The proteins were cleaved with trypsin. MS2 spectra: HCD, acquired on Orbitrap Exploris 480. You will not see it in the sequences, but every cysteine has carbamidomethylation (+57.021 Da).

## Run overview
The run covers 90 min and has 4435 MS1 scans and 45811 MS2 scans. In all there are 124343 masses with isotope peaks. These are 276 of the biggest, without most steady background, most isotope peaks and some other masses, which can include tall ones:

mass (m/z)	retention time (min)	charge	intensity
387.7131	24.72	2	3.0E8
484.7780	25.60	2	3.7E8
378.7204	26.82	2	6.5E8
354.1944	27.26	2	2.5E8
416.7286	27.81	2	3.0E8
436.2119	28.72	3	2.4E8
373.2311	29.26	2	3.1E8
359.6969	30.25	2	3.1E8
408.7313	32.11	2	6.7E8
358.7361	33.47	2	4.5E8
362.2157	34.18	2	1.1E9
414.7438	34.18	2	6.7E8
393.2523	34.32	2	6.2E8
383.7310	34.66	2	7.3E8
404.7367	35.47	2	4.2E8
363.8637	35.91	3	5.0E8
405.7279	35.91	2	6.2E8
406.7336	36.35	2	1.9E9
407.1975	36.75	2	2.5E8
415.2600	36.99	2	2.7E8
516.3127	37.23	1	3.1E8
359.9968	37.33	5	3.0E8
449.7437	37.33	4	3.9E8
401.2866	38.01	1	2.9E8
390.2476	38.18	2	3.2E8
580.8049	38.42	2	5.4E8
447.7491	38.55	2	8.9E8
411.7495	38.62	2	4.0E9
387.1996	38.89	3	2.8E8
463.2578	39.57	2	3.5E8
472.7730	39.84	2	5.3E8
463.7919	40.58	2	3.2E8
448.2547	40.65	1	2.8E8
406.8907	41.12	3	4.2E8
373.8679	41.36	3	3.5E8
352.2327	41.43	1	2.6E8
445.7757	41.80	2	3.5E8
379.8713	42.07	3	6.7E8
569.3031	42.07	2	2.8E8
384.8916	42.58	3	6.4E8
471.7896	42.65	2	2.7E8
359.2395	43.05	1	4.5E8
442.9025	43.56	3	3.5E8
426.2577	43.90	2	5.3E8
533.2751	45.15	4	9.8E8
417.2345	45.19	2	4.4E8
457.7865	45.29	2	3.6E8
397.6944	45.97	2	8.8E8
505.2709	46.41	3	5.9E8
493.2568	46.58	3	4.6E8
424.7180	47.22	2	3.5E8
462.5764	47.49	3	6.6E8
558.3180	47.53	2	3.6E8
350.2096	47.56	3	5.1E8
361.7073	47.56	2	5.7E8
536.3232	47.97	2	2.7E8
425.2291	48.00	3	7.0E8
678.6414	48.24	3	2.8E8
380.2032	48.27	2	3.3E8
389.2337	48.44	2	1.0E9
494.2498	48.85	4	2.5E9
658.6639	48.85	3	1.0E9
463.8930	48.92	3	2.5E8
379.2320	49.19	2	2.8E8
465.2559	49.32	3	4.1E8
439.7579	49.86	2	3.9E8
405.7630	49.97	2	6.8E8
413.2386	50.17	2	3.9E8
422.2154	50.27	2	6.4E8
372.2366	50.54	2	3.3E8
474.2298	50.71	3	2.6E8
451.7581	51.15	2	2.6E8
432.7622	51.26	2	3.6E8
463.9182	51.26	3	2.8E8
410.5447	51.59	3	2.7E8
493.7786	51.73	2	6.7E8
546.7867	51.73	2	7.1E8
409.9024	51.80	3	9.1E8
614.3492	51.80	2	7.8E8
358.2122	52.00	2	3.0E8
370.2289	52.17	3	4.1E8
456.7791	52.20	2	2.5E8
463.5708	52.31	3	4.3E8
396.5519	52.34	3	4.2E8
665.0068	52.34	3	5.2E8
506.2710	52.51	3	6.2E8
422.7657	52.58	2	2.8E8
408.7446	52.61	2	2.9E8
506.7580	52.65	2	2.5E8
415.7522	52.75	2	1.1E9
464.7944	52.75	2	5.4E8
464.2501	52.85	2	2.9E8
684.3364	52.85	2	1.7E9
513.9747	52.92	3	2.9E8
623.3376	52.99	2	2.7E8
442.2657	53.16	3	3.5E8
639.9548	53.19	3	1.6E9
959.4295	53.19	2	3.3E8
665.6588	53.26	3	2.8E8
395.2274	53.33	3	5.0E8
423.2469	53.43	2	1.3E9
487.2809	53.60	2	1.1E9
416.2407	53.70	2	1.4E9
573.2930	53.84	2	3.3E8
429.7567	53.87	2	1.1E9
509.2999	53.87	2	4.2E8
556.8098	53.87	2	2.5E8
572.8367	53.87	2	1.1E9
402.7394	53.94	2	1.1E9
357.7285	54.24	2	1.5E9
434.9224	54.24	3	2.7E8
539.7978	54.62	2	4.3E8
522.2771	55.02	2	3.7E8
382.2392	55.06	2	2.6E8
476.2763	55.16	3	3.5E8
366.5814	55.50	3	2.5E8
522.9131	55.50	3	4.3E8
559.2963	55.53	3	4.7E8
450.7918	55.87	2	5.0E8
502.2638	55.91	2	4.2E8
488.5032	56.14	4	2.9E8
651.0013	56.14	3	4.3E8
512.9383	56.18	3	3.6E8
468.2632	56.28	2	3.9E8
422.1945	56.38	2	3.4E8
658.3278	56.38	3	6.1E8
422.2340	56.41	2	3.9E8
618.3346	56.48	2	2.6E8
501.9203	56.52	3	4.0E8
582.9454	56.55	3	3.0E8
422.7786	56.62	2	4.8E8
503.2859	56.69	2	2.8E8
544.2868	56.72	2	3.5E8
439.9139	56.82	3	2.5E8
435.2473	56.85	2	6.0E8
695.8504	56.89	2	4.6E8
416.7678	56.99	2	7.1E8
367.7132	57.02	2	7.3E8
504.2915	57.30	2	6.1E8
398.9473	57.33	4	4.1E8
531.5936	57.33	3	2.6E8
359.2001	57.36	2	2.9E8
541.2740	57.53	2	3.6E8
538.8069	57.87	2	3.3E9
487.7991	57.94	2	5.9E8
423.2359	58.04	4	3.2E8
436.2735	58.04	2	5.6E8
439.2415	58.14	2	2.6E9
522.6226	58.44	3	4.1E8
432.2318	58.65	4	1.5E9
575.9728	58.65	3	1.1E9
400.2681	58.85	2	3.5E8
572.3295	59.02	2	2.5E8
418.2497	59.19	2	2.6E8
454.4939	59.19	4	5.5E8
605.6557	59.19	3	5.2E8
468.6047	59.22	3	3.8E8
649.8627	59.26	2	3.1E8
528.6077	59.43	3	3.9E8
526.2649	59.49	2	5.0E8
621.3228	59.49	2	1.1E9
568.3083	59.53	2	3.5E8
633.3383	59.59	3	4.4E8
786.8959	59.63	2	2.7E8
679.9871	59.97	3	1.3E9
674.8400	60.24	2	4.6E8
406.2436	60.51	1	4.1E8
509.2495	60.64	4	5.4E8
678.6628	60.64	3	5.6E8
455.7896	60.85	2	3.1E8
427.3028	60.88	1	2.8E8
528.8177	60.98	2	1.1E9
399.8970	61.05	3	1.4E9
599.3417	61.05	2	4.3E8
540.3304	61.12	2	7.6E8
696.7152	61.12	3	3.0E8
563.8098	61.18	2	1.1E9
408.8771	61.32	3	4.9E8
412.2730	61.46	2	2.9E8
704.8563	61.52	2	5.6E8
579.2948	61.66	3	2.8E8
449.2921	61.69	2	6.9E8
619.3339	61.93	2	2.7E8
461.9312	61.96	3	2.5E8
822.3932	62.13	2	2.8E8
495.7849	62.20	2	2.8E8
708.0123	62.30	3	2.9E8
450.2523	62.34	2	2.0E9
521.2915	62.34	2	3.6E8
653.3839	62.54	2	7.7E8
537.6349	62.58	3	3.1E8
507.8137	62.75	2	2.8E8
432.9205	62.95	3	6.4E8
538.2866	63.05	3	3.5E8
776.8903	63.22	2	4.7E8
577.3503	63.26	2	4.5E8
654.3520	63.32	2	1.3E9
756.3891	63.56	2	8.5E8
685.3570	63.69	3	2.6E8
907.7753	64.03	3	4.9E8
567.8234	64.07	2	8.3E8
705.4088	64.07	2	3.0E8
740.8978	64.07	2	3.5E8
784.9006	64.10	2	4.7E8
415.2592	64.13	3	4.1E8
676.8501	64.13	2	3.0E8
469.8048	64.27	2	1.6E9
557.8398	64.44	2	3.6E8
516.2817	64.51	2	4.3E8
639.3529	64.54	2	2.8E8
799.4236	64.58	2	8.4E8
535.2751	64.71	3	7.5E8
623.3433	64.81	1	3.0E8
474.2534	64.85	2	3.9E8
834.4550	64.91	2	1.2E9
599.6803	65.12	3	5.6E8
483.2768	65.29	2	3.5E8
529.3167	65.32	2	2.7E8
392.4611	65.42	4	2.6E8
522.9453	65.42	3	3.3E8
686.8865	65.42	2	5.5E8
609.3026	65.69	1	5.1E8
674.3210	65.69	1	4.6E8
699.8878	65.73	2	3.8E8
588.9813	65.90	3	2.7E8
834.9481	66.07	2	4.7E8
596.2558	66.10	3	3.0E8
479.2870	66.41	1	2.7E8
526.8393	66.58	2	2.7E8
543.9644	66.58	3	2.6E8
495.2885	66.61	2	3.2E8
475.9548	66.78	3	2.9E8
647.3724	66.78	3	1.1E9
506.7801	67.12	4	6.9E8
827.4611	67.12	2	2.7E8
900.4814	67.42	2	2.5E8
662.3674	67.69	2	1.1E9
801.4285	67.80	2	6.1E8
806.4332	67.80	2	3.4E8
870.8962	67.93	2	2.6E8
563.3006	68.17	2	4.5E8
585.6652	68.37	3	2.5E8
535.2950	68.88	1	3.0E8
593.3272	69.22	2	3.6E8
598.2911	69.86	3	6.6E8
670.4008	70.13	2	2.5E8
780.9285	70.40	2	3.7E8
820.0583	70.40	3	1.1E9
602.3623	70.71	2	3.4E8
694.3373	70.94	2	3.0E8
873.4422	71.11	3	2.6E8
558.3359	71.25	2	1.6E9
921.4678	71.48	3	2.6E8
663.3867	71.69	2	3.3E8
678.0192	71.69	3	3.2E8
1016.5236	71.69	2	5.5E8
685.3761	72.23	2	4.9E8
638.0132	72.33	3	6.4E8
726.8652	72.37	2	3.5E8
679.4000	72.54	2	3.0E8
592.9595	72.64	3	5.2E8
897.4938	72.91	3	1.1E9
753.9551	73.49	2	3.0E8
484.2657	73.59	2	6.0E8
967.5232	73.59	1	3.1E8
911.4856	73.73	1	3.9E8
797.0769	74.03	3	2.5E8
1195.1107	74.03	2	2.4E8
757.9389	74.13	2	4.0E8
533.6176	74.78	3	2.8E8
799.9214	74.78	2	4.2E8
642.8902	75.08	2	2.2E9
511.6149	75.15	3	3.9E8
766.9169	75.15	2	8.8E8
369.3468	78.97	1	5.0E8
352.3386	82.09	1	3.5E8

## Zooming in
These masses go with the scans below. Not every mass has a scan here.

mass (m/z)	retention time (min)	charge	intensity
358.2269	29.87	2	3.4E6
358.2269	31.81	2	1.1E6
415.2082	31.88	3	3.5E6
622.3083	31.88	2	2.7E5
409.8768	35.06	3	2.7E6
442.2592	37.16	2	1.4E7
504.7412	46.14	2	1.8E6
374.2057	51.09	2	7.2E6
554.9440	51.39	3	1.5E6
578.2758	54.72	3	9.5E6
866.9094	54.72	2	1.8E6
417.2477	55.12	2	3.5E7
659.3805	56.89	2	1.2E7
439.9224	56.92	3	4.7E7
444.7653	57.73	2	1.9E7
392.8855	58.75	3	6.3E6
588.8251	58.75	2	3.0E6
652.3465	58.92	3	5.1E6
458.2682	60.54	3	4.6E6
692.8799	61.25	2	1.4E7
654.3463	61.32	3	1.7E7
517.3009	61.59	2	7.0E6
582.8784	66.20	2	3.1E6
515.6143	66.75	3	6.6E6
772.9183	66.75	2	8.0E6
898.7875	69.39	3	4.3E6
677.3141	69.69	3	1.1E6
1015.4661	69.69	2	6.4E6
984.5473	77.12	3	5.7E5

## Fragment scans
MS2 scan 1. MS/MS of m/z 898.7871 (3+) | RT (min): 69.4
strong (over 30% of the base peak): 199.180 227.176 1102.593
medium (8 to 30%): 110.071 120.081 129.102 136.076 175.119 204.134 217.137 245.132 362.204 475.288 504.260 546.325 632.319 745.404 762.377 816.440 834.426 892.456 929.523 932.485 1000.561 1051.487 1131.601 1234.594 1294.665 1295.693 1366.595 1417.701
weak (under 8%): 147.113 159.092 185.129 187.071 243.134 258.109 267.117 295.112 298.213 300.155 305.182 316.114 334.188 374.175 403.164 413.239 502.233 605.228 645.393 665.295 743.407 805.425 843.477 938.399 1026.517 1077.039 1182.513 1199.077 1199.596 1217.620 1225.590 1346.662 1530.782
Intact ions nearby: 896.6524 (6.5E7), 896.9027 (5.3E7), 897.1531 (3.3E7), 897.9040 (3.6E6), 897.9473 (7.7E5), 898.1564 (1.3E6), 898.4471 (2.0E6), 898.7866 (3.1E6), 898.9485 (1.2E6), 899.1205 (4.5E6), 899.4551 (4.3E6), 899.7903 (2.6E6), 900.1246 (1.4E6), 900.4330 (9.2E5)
Ranking:
1) LIADETGMPVHLAEDPLSCVALGTGK, 99%
Matched peaks:
  110.071 Imm-H
  129.102 y1-H2O
  147.113 y1
  185.129 int(IA)
  187.071 int(AD)
  199.180 a2
  204.134 y2
  227.176 b2
  298.213 b3
  300.155 int(IAD)
  305.182 y3
  316.114 int(ADE)
  334.188 int(PVH)
  362.204 y4
  413.239 b4
  475.288 y5
  546.325 y6
  645.393 y7
  805.425 y8
  834.426 y16 2+
  892.456 y9
  932.485 y18 2+
  1026.517 y20 2+
  1077.039 y21 2+
  1102.593 y11
  1199.077 y23 2+
  1217.620 y12
  1225.590 y24-H2O 2+
  1234.594 y24 2+
  1346.662 y13
  1417.701 y14
  1530.782 y15

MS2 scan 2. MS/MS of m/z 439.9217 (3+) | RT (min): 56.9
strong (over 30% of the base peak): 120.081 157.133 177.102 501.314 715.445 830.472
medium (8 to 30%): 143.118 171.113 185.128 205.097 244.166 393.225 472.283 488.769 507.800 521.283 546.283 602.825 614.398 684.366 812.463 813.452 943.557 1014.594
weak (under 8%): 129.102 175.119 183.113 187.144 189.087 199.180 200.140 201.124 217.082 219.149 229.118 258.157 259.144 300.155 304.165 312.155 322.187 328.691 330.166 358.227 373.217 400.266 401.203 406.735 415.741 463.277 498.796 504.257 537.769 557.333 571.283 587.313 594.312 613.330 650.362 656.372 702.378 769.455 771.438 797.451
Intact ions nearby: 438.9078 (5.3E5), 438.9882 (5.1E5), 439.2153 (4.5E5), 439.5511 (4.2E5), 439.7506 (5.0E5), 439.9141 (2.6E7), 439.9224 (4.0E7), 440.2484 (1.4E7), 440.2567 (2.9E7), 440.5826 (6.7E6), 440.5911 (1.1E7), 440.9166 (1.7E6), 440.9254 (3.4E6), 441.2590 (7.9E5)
Ranking:
1) GFVAIDTLTRPK, 99%
Matched peaks:
  120.081 Imm-F
  129.102 y1-H2O
  143.118 int(VA-CO)
  157.133 int(AI-CO)
  171.113 int(VA)
  177.102 a2
  185.128 int(AI)
  189.087 int(DT-CO)
  201.124 int(ID-CO)
  205.097 b2
  217.082 int(DT)
  229.118 int(ID)
  244.166 y2
  258.157 int(TR)
  300.155 int(AID)
  304.165 b3
  312.155 int(IDT-H2O)
  330.166 int(IDT)
  358.227 y6 2+
  400.266 y3
  401.203 int(AIDT)
  406.735 y7-H2O 2+
  415.741 y7 2+
  463.277 y8-H2O 2+
  472.283 y8 2+
  498.796 y9-H2O 2+
  501.314 y4
  507.800 y9 2+
  557.333 y10 2+
  614.398 y5
  715.445 y6
  812.463 y7-H2O
  813.452 y7-NH3
  830.472 y7
  943.557 y8
  1014.594 y9

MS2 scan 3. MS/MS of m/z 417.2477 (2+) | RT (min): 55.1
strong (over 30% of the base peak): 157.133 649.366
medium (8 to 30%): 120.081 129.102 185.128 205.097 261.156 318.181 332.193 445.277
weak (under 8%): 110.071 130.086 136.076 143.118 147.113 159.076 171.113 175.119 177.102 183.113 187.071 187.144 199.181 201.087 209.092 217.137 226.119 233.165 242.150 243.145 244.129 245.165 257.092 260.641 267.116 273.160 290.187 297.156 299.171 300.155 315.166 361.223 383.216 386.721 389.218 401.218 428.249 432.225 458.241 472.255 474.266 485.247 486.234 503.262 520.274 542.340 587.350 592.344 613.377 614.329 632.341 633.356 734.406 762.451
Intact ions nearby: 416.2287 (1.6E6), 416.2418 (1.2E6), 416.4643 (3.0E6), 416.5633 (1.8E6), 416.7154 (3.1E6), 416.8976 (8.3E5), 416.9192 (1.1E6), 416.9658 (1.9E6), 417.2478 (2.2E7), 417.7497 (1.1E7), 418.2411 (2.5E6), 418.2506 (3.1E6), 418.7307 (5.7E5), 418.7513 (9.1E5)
Ranking:
1) ALGFLANK, 99%
Matched peaks:
  120.081 Imm-F
  129.102 y1-H2O
  130.086 y1-NH3
  143.118 int(LG-CO)
  147.113 y1
  157.133 a2
  171.113 int(LG)
  177.102 int(GF-CO)
  185.128 b2
  205.097 int(GF)
  242.150 b3
  243.145 y2-H2O
  244.129 y2-NH3
  261.156 y2
  299.171 int(LAN)
  315.166 y3-NH3
  318.181 int(LGF)
  332.193 y3
  361.223 a4
  389.218 b4
  428.249 y4-NH3
  445.277 y4
  592.344 y5
  632.341 y6-NH3
  649.366 y6
  762.451 y7

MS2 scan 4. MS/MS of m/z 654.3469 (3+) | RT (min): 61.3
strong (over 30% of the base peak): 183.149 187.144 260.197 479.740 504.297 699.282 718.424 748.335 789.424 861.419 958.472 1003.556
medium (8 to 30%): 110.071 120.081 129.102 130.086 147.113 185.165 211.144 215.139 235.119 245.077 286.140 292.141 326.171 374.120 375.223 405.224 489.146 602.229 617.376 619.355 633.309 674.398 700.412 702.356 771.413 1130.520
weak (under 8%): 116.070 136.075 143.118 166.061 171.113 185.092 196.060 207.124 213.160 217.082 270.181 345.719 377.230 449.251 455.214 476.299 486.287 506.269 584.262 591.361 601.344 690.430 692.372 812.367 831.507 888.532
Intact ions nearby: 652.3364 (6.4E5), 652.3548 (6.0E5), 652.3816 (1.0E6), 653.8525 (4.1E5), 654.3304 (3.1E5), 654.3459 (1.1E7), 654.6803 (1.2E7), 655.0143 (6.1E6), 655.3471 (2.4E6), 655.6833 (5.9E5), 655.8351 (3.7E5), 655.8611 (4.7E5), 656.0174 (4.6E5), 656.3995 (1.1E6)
Ranking:
1) TIPHGIVLGDPIDEEDIK, 99%
Matched peaks:
  110.071 Imm-H
  129.102 y1-H2O
  130.086 y1-NH3
  143.118 int(GI-CO)
  147.113 y1
  171.113 int(GI)
  183.149 int(IP-CO)
  185.165 int(IV-CO)
  187.144 a2
  207.124 int(PH-CO)
  211.144 int(IP)
  213.160 int(IV)
  215.139 b2
  217.082 int(DE-CO)
  235.119 int(PH)
  245.077 int(DE)
  260.197 y2
  270.181 int(GIV)
  286.140 int(LGD)
  292.141 int(PHG)
  326.171 int(DPI)
  374.120 int(DEE)
  375.223 y3
  405.224 int(IPHG)
  449.251 b4
  455.214 int(PIDE)
  479.740 y8 2+
  489.146 int(DEED)
  506.269 b5
  591.361 a6
  601.344 b6-H2O
  617.376 int(PHGIVL)
  619.355 b6
  633.309 y5
  690.430 a7
  699.282 int(PIDEED)
  700.412 b7-H2O
  718.424 b7
  748.335 y6
  831.507 b8
  861.419 y7
  888.532 b9
  958.472 y8
  1003.556 b10
  1130.520 y10

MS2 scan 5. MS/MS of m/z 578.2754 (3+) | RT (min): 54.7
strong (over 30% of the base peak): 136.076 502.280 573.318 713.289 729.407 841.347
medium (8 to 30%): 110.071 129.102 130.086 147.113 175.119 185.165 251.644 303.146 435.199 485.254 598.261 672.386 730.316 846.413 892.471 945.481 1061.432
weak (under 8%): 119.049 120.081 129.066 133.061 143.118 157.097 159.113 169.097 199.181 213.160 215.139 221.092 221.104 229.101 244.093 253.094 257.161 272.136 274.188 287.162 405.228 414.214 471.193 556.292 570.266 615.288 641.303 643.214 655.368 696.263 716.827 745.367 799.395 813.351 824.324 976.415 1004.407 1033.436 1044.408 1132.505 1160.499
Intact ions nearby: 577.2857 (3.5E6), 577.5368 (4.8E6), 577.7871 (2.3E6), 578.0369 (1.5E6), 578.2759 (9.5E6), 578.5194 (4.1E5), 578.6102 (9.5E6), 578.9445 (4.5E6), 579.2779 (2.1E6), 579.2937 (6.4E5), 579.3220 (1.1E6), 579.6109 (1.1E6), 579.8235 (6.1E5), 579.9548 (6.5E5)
Ranking:
1) RDYYDQYGVAPMVR, 99%
Matched peaks:
  129.102 int(GV-CO)
  136.076 Imm-Y
  157.097 int(GV)
  169.097 int(AP)
  175.119 y1
  221.092 int(YG)
  229.101 int(PM)
  244.093 int(DQ)
  251.644 y4 2+
  257.161 y2-NH3
  272.136 b2
  274.188 y2
  287.162 y5 2+
  405.228 y3
  435.199 b3
  485.254 y4-NH3
  502.280 y4
  556.292 y5-NH3
  570.266 a4
  573.318 y5
  598.261 b4
  641.303 y11-NH3 2+
  672.386 y6
  696.263 b5-NH3
  713.289 b5
  729.407 y7
  730.316 b12 2+
  813.351 a6
  824.324 b6-NH3
  841.347 b6
  892.471 y8
  976.415 a7
  1004.407 b7
  1033.436 a8
  1044.408 b8-NH3
  1061.432 b8
  1132.505 a9
  1160.499 b9

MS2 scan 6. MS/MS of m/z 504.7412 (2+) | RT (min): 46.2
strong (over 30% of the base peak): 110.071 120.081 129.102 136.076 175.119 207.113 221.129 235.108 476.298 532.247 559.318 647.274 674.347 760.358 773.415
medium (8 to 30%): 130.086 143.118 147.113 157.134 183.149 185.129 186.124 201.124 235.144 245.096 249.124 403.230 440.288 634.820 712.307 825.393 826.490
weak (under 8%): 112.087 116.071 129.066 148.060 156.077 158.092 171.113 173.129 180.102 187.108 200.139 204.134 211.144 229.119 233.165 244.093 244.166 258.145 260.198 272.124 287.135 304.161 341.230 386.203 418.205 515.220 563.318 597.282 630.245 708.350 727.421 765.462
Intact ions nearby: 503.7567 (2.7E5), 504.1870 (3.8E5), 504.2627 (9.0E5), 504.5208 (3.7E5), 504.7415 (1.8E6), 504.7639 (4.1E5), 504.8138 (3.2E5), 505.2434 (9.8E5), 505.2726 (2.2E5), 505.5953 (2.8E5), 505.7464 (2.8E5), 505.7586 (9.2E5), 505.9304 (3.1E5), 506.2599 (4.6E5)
Ranking:
1) TFLDNGADR, 90%
Matched peaks:
  112.087 Imm-R-NH3
  120.081 Imm-F
  158.092 y1-NH3
  175.119 y1
  221.129 a2
  244.093 int(GAD)
  249.124 b2
  418.205 y4
  515.220 y5-NH3
  532.247 y5
  630.245 y6-NH3
  647.274 y6
  760.358 y7

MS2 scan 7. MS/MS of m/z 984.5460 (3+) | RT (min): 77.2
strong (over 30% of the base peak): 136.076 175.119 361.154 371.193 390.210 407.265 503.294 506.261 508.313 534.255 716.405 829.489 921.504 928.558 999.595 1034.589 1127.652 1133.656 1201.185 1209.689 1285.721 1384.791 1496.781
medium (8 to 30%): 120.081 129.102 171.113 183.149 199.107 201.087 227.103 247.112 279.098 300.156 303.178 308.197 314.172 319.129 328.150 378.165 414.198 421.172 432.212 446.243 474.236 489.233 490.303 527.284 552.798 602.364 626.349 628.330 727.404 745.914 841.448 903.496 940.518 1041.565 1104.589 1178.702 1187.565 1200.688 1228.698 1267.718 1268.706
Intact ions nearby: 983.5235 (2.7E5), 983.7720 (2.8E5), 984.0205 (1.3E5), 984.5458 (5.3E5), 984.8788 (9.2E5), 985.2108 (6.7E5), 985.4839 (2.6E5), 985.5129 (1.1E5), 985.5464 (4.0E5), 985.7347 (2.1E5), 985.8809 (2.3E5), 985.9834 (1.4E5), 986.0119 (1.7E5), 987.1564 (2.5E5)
Ranking:
1) AELGYPPLVTPTSQIVGTQAVLNVLSGAR, 99%
Matched peaks:
  136.076 Imm-Y
  171.113 int(LG)
  175.119 y1
  199.107 int(TP)
  201.087 b2
  300.156 int(ELG)
  303.178 y3
  308.197 int(PPL)
  314.172 b3
  371.193 b4
  390.210 y4
  407.265 int(PPLV)
  414.198 int(PTSQ)
  503.294 y5
  506.261 a5
  508.313 int(PPLVT)
  527.284 int(PTSQI)
  534.255 b5
  602.364 y6
  626.349 int(PTSQIV)
  716.405 y7
  829.489 y8
  841.448 b8
  928.558 y9
  940.518 b9
  999.595 y10
  1041.565 b10
  1127.652 y11
  1200.688 y24-H2O 2+
  1201.185 y24-NH3 2+
  1209.689 y24 2+
  1228.698 y12
  1267.718 y13-H2O
  1268.706 y13-NH3
  1285.721 y13
  1384.791 y14

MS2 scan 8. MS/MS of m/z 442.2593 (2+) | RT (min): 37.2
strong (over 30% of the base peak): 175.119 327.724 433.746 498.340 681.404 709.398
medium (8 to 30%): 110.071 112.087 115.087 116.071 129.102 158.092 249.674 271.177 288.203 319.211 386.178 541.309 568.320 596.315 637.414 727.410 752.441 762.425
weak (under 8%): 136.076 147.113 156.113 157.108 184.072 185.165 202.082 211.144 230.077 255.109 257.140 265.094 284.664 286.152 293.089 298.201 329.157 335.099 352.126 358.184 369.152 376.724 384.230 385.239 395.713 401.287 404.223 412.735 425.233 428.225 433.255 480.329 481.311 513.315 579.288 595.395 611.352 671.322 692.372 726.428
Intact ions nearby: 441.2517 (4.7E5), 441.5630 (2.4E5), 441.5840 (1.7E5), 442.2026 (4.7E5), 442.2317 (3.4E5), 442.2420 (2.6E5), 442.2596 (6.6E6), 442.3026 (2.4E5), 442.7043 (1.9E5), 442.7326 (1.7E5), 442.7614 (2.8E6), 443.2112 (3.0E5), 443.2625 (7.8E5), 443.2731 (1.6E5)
Ranking:
1) NDRPLLR, 99%
Matched peaks:
  112.087 Imm-R-NH3
  157.108 y1-H2O
  158.092 y1-NH3
  175.119 y1
  202.082 a2
  211.144 int(PL)
  230.077 b2
  249.674 y4 2+
  271.177 y2-NH3
  288.203 y2
  319.211 y5-NH3 2+
  327.724 y5 2+
  358.184 a3
  369.152 b3-NH3
  376.724 y6-NH3 2+
  385.239 y6 2+
  386.178 b3
  401.287 y3
  433.255 parent-H2O 2+
  433.746 parent-NH3 2+
  480.329 y4-H2O
  481.311 y4-NH3
  498.340 y4
  568.320 a5
  579.288 b5-NH3
  596.315 b5
  637.414 y5-NH3
  681.404 a6
  692.372 b6-NH3
  709.398 b6
  752.441 y6-NH3

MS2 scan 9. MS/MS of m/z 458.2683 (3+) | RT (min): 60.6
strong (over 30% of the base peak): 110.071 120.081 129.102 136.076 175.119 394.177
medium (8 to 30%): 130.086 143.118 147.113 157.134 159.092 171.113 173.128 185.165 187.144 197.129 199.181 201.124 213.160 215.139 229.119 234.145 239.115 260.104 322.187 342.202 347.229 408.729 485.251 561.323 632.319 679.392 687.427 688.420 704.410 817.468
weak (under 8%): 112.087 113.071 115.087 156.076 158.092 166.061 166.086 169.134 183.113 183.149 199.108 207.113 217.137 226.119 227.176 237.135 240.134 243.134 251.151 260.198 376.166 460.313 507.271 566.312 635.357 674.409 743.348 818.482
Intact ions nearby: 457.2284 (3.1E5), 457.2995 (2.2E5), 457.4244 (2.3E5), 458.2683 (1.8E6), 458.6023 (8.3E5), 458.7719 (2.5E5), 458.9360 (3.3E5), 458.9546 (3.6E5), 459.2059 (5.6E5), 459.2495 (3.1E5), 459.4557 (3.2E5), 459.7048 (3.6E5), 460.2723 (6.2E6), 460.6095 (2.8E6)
Ranking:
1) MKQPSLDILLSK, 90%
Matched peaks:
  129.102 y1-H2O
  130.086 y1-NH3
  147.113 y1
  234.145 y2
  243.134 b4 2+
  347.229 y3
  460.313 y4
  485.251 b4
  561.323 b10-H2O 2+
  688.420 y6

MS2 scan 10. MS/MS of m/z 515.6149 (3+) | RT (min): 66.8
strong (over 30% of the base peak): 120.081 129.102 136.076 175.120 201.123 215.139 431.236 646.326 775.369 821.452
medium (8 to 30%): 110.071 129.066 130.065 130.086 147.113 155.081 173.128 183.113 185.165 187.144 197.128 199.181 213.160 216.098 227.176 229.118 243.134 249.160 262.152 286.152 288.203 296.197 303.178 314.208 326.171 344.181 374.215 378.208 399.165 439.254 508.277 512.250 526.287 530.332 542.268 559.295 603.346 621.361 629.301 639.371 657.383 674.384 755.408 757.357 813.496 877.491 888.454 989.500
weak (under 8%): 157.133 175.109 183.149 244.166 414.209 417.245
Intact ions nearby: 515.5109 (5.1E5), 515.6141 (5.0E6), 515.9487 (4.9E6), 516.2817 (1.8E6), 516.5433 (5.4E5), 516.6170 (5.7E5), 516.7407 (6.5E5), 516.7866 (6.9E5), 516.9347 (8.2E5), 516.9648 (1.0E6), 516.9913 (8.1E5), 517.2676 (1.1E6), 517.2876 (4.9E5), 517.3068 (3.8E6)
Ranking:
1) LSLLETLESQGAQR, 99%
Matched peaks:
  129.066 int(GA)
  173.128 a2
  175.120 y1
  183.113 b2-H2O
  187.144 int(TL-CO)
  197.128 int(TL-H2O)
  199.181 int(LL-CO)
  201.123 b2
  215.139 int(TL)
  216.098 int(SQ)
  227.176 int(LL)
  243.134 int(LE)
  286.152 y2-NH3
  296.197 b3-H2O
  303.178 y2
  314.208 b3
  326.171 int(LET-H2O)
  344.181 int(LET)
  374.215 y3
  414.209 y4-NH3
  431.236 y4
  542.268 y5-NH3
  559.295 y5
  629.301 y6-NH3
  639.371 b6-H2O
  646.326 y6
  657.383 b6
  757.357 y7-H2O
  775.369 y7
  888.454 y8
  989.500 y9

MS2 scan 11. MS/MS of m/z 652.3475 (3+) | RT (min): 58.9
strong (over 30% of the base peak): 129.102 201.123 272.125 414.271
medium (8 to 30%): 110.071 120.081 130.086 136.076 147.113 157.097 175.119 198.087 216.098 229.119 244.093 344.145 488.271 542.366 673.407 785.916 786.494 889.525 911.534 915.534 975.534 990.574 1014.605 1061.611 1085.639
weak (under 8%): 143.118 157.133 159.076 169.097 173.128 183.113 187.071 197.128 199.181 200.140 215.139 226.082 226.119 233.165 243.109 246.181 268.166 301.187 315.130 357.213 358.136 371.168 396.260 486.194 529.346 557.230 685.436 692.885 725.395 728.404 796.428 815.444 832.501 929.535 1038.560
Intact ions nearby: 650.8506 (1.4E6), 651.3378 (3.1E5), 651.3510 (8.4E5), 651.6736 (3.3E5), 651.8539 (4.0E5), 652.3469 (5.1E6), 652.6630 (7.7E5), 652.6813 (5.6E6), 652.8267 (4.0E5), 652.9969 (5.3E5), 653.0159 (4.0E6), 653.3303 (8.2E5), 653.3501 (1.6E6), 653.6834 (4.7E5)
Ranking:
1) GVDIDAGNQAVELMKPAVK, 99%
Matched peaks:
  129.102 a2
  130.086 y1-NH3
  147.113 y1
  157.097 b2
  159.076 int(DA-CO)
  169.097 int(PA)
  187.071 int(DA)
  201.123 int(DI-CO)
  229.119 int(DI)
  243.109 int(NQ)
  244.093 int(DAG)
  246.181 y2
  268.166 int(PAV)
  272.125 b3
  344.145 int(DID)
  358.136 int(DAGN)
  371.168 int(AGNQ)
  396.260 y4-H2O
  414.271 y4
  542.366 y5
  673.407 y6
  692.885 y13 2+
  728.404 y14 2+
  785.916 y15 2+
  786.494 y7
  915.534 y8
  1014.605 y9
  1085.639 y10

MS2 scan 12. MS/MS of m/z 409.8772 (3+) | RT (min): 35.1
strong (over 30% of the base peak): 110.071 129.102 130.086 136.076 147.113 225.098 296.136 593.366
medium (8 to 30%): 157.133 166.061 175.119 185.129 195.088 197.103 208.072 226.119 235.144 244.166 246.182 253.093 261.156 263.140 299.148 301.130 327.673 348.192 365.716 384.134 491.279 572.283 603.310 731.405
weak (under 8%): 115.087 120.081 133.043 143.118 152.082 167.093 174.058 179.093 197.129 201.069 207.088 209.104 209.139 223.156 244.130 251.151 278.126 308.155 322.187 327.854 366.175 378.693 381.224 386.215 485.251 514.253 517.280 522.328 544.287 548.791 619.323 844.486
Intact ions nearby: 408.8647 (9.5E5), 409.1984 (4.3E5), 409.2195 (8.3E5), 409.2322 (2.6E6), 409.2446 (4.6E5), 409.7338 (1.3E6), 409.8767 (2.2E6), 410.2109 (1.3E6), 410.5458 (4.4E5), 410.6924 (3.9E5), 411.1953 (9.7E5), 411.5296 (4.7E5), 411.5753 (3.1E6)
Ranking:
1) MDHLKDNLNK, 99%
Matched peaks:
  110.071 Imm-H
  129.102 y1-H2O
  130.086 y1-NH3
  147.113 y1
  244.130 y2-NH3
  261.156 y2
  327.854 y8 3+
  366.175 int(DHL)
  384.134 b3
  491.279 y8 2+
  548.791 y9 2+
  603.310 y5
  731.405 y6
  844.486 y7

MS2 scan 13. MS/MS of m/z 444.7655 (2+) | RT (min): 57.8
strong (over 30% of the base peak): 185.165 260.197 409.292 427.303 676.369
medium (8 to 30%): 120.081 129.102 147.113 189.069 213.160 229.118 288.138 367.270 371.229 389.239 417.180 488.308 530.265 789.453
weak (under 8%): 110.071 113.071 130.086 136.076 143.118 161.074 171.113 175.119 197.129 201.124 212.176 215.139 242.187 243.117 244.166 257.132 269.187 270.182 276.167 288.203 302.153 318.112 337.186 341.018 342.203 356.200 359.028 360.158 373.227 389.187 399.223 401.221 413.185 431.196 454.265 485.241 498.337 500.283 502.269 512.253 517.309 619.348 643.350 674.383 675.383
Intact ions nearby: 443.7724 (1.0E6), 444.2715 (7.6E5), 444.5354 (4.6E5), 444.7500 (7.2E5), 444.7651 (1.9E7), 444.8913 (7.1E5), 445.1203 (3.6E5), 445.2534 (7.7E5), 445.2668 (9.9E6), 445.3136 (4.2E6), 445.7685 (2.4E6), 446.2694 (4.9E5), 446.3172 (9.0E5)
Ranking:
1) VLGMVELK, 99%
Matched peaks:
  129.102 y1-H2O
  130.086 y1-NH3
  143.118 int(LG-CO)
  147.113 y1
  161.074 int(GM-CO)
  171.113 int(LG)
  185.165 a2
  189.069 int(GM)
  201.124 int(VE-CO)
  213.160 b2
  229.118 int(VE)
  242.187 a3
  260.197 y2
  270.182 b3
  288.138 int(GMV)
  302.153 int(LGM)
  342.203 int(VEL)
  360.158 int(MVE)
  371.229 y3-H2O
  373.227 a4
  389.239 y3
  401.221 b4
  417.180 int(GMVE)
  488.308 y4
  619.348 y5
  676.369 y6
  789.453 y7

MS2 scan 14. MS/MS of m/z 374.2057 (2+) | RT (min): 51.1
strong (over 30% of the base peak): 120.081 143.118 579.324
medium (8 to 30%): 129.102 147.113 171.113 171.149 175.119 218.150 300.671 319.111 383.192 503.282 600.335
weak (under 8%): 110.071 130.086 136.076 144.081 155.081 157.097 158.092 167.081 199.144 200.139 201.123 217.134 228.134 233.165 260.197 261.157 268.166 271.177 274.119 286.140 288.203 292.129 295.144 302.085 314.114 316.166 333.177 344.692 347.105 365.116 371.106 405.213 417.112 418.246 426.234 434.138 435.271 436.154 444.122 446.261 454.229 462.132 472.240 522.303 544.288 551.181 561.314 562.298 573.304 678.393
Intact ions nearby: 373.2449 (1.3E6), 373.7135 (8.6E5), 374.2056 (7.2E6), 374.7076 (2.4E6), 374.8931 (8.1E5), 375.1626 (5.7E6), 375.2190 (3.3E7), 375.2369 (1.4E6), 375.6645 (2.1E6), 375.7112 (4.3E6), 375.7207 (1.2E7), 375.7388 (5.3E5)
Ranking:
1) FPGLDAK, 99%
Matched peaks:
  120.081 Imm-F
  129.102 y1-H2O
  130.086 y1-NH3
  147.113 y1
  200.139 y2-H2O
  201.123 y2-NH3
  217.134 a2
  218.150 y2
  268.166 int(PGL)
  286.140 int(GLD)
  300.671 y6 2+
  333.177 y3
  383.192 int(PGLD)
  446.261 y4
  454.229 int(PGLDA)
  503.282 y5
  600.335 y6

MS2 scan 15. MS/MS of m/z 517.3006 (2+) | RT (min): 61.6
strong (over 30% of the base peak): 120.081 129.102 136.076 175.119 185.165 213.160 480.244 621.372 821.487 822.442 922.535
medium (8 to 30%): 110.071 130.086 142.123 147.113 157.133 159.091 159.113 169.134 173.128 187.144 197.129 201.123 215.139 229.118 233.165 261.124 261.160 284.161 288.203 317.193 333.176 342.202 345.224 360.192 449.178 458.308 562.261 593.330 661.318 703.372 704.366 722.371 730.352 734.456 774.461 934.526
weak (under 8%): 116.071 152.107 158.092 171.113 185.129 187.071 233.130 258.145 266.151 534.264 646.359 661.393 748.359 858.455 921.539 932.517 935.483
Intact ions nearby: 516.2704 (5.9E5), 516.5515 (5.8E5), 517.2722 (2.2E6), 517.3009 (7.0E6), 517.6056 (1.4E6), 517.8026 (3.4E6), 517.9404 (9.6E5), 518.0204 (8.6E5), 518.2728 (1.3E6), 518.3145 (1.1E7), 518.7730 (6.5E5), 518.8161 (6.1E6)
Ranking:
1) VIVEIFGEK, 99%
Matched peaks:
  120.081 Imm-F
  129.102 y1-H2O
  130.086 y1-NH3
  147.113 y1
  185.165 a2
  213.160 b2
  258.145 y2-H2O
  333.176 y3
  342.202 int(IVE)
  480.244 y4
  593.330 y5
  704.366 y6-H2O
  722.371 y6
  934.526 y8

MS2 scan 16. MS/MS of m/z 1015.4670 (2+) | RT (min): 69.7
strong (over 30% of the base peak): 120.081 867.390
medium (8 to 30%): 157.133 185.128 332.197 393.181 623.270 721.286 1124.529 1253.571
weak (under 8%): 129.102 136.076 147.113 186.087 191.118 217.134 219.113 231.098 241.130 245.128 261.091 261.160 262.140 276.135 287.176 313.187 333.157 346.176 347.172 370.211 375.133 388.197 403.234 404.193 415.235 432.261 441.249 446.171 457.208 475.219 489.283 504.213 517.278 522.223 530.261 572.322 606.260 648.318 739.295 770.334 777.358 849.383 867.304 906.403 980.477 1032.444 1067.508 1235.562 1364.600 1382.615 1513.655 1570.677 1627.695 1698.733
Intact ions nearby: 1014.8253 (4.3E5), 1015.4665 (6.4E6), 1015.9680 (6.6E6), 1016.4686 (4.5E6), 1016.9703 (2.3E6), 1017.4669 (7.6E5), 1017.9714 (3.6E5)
Ranking:
1) ALFAGGMEEGSIPFTEMDK, 99%
Matched peaks:
  120.081 Imm-F
  129.102 y1-H2O
  147.113 y1
  157.133 a2
  185.128 b2
  186.087 int(AGG)
  191.118 int(FA-CO)
  217.134 int(PF-CO)
  219.113 int(FA)
  231.098 int(TE)
  245.128 int(PF)
  261.091 int(ME)
  261.160 int(LF)
  262.140 y2
  276.135 int(FAG)
  332.197 b3
  333.157 int(FAGG)
  346.176 int(PFT)
  375.133 int(GGME)
  393.181 y3
  403.234 b4
  475.219 int(PFTE)
  489.283 a6
  504.213 y4-H2O
  517.278 b6
  522.223 y4
  606.260 int(PFTEM)
  623.270 y5
  648.318 b7
  721.286 int(PFTEMD)
  770.334 y6
  777.358 b8
  849.383 y7-H2O
  867.390 y7
  906.403 b9
  980.477 y8
  1032.444 b11-H2O
  1067.508 y9
  1124.529 y10
  1235.562 y11-H2O
  1253.571 y11
  1364.600 y12-H2O
  1382.615 y12
  1513.655 y13
  1570.677 y14
  1627.695 y15
  1698.733 y16

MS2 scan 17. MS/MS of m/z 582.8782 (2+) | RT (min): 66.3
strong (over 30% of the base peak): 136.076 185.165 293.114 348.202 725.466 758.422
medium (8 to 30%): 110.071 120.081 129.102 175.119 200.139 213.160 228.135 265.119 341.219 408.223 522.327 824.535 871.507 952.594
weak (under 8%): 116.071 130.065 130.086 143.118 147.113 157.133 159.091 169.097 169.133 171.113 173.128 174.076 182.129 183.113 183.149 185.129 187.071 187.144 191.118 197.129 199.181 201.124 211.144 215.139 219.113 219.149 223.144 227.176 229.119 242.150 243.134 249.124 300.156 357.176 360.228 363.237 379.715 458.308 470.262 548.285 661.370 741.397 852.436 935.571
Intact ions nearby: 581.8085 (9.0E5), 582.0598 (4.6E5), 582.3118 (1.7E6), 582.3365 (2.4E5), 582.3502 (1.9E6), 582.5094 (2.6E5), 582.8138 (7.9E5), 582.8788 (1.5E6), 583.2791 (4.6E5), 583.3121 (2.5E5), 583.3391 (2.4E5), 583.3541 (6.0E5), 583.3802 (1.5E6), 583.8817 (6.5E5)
Ranking:
1) LVQVPAVGLLR, 99%
Matched peaks:
  175.119 y1
  185.165 a2
  213.160 b2
  228.135 int(AVG)
  341.219 b3
  363.237 y7 2+
  458.308 y4
  725.466 y7
  824.535 y8
  935.571 y9-NH3
  952.594 y9

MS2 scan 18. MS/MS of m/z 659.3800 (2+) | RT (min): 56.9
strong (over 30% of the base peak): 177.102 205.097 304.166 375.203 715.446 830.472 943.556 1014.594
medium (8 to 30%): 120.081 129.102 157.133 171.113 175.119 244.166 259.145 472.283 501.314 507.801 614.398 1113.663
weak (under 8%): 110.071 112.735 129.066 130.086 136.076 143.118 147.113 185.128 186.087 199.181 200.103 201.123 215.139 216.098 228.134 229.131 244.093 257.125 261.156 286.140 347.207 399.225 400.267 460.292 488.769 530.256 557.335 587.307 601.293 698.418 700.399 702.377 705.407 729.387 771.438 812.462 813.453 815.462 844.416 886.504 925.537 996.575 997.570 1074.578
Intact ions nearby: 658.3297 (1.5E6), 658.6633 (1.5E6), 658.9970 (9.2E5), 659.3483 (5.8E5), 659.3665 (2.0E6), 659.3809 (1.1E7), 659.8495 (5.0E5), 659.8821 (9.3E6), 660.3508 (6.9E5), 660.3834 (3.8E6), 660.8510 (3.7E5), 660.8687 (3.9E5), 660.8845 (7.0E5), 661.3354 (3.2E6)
Same neutral mass as scan 2, in a different charge state and at about the same time. Shared peaks include that scan's y5, y6, y7, y8, y8 2+, y9, y9 2+ and y10 2+.
Ranking:
1) GFVAIDTLTRPK, 99%
Matched peaks:
  120.081 Imm-F
  129.102 y1-H2O
  130.086 y1-NH3
  143.118 int(VA-CO)
  147.113 y1
  157.133 int(AI-CO)
  171.113 int(VA)
  177.102 a2
  185.128 int(AI)
  205.097 b2
  215.139 int(TL)
  244.166 y2
  304.166 b3
  347.207 a4
  375.203 b4
  399.225 int(VAID)
  400.267 y3
  472.283 y8 2+
  501.314 y4
  507.801 y9 2+
  557.335 y10 2+
  614.398 y5
  698.418 y6-NH3
  715.446 y6
  812.462 y7-H2O
  813.453 y7-NH3
  830.472 y7
  943.556 y8
  996.575 y9-H2O
  997.570 y9-NH3
  1014.594 y9
  1113.663 y10

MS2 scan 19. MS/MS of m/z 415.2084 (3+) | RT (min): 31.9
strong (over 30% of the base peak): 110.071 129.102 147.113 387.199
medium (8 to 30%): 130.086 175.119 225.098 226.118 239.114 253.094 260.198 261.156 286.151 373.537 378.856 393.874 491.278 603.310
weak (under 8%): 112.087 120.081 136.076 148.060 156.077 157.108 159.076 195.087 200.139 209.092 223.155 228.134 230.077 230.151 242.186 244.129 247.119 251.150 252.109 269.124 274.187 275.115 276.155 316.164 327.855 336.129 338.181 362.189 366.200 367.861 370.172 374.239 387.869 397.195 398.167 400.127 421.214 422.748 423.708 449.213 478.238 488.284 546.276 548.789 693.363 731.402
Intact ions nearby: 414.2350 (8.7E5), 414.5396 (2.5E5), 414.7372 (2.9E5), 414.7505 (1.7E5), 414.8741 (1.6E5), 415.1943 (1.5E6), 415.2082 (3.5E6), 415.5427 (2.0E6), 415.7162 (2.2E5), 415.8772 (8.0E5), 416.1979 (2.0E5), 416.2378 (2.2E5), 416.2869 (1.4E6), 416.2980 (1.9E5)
Compared with scan 12, the neutral mass is about 15.99 Da heavier. Shared peaks include that scan's y1, y2, y5, y6, y8 2+, y8 3+ and y9 2+. Shifted by that mass: that scan's b3 to 400.127.
Ranking:
1) M[Oxidation]DHLKDNLNK, 99%
Matched peaks:
  110.071 Imm-H
  129.102 y1-H2O
  130.086 y1-NH3
  147.113 y1
  244.129 y2-NH3
  261.156 y2
  327.855 y8 3+
  336.129 b3-CH4SO
  366.200 y6 2+
  374.239 y3
  393.874 parent-CH4SO 3+
  400.127 b3
  422.748 y7 2+
  449.213 b4-CH4SO
  488.284 y4
  491.278 y8 2+
  548.789 y9 2+
  603.310 y5
  731.402 y6

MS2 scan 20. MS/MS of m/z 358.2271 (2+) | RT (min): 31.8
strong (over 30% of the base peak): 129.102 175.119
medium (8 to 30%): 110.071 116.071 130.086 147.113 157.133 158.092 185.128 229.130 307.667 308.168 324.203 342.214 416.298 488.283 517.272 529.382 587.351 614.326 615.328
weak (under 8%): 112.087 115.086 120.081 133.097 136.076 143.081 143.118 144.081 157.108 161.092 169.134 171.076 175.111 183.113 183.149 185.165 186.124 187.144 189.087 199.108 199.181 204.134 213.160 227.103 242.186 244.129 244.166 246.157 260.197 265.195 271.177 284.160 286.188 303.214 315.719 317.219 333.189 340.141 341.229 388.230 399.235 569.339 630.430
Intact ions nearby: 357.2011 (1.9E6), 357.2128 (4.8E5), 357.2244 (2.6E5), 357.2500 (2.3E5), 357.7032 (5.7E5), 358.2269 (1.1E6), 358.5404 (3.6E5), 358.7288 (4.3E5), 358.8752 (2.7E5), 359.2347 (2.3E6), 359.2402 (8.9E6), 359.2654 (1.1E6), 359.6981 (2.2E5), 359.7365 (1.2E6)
Ranking:
1) KVGNAVK, 90%
Matched peaks:
  129.102 y1-H2O
  130.086 y1-NH3
  147.113 y1
  317.219 y3
  399.235 b4
  488.283 y5
  569.339 b6
  587.351 y6

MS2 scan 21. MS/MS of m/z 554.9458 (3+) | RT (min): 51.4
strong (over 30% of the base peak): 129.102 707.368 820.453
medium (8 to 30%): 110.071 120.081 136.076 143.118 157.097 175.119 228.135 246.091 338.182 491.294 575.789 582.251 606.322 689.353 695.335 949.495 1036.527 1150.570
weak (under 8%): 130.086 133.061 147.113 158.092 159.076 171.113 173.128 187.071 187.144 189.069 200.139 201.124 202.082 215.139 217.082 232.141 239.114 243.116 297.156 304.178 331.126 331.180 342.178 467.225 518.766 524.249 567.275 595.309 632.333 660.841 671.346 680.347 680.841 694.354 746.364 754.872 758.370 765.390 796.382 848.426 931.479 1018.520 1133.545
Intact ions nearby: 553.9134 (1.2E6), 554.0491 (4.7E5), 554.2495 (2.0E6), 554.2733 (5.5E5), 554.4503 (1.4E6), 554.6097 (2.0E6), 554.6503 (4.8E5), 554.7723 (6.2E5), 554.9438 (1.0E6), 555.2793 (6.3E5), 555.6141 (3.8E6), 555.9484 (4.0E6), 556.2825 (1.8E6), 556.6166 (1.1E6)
Ranking:
1) GEVHTIGATTLDEYR with an M+1 precursor, 99%
Matched peaks:
  110.071 Imm-H
  136.076 Imm-Y
  158.092 y1-NH3
  159.076 a2
  175.119 y1
  187.071 b2
  338.182 y2
  467.225 y3
  524.249 b5
  582.251 y4
  694.354 b7
  695.335 y5
  765.390 b8
  796.382 y6
  848.426 b9-H2O

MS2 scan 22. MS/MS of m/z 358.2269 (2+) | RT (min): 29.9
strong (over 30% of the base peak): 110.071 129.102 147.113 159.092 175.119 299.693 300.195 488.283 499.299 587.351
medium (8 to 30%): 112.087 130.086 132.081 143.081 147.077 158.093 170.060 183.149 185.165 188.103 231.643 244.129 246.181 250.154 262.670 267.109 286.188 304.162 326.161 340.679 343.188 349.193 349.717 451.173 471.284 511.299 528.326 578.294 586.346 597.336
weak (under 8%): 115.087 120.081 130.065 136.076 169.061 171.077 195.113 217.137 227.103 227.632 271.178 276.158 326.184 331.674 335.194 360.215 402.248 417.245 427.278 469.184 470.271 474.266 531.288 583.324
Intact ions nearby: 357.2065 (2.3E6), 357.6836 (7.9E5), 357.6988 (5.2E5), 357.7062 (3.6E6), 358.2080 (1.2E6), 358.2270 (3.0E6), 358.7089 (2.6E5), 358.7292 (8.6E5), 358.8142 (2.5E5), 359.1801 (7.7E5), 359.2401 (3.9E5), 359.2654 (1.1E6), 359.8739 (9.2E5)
The same precursor as scan 20, but 2 min earlier. Recurring here: that scan's y1, y5 and y6.
Ranking:
1) KVGNAVK, 85%
2) none of these, 15%
Matched peaks:
  129.102 y1-H2O
  130.086 y1-NH3
  147.113 y1
  246.181 y2
  300.195 y3-NH3
  349.717 parent-NH3 2+
  470.271 b5
  488.283 y5
  587.351 y6

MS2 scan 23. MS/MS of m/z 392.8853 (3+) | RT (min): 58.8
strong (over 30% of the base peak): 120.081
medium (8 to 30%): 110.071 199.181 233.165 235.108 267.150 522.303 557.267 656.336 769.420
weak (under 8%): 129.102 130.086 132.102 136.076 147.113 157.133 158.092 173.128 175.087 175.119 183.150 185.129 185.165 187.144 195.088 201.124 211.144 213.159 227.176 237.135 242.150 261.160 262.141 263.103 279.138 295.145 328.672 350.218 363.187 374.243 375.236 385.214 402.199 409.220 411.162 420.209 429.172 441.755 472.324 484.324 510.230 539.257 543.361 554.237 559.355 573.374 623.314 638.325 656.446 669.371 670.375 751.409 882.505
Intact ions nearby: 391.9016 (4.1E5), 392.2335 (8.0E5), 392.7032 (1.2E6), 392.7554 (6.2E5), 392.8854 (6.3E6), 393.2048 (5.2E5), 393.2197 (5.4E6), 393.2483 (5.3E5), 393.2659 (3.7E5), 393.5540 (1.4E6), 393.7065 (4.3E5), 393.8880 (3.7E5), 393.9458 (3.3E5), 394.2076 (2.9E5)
Ranking:
1) FFLLVHGTDK, 99%
Matched peaks:
  110.071 Imm-H
  120.081 Imm-F
  129.102 y1-H2O
  130.086 y1-NH3
  147.113 y1
  185.165 int(LV-CO)
  195.088 int(HG)
  199.181 int(LL-CO)
  213.159 int(LV)
  227.176 int(LL)
  233.165 int(FL-CO)
  237.135 int(VH)
  261.160 int(FL)
  262.141 y2
  267.150 a2
  279.138 y5 2+
  295.145 b2
  328.672 y6 2+
  350.218 int(LVH)
  363.187 y3
  374.243 int(FLL)
  385.214 y7 2+
  402.199 y4-H2O
  411.162 int(HGTD)
  420.209 y4
  441.755 y8 2+
  539.257 y5-H2O
  557.267 y5
  638.325 y6-H2O
  656.336 y6
  751.409 y7-H2O
  769.420 y7
  882.505 y8

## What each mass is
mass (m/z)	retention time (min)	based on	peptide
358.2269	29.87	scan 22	KVGNAVK
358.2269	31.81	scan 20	KVGNAVK
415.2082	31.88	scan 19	M[Oxidation]DHLKDNLNK
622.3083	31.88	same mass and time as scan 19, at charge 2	M[Oxidation]DHLKDNLNK
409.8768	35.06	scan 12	MDHLKDNLNK
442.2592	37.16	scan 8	NDRPLLR
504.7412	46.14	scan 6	TFLDNGADR
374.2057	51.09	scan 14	FPGLDAK
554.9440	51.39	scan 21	GEVHTIGATTLDEYR with an M+1 precursor
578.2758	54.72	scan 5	RDYYDQYGVAPMVR
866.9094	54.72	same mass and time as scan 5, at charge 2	RDYYDQYGVAPMVR
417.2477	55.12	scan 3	ALGFLANK
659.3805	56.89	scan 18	GFVAIDTLTRPK
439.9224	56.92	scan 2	GFVAIDTLTRPK
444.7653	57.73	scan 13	VLGMVELK
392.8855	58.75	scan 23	FFLLVHGTDK
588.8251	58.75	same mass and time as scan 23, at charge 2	FFLLVHGTDK
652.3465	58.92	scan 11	GVDIDAGNQAVELMKPAVK
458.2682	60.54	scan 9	MKQPSLDILLSK
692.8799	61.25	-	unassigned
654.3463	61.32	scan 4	TIPHGIVLGDPIDEEDIK
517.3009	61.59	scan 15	VIVEIFGEK
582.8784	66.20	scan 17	LVQVPAVGLLR
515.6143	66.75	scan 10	LSLLETLESQGAQR
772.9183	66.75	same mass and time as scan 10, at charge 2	LSLLETLESQGAQR
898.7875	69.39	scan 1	LIADETGMPVHLAEDPLSCVALGTGK
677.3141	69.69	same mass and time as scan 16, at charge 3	ALFAGGMEEGSIPFTEMDK
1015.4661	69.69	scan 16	ALFAGGMEEGSIPFTEMDK
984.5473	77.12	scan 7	AELGYPPLVTPTSQIVGTQAVLNVLSGAR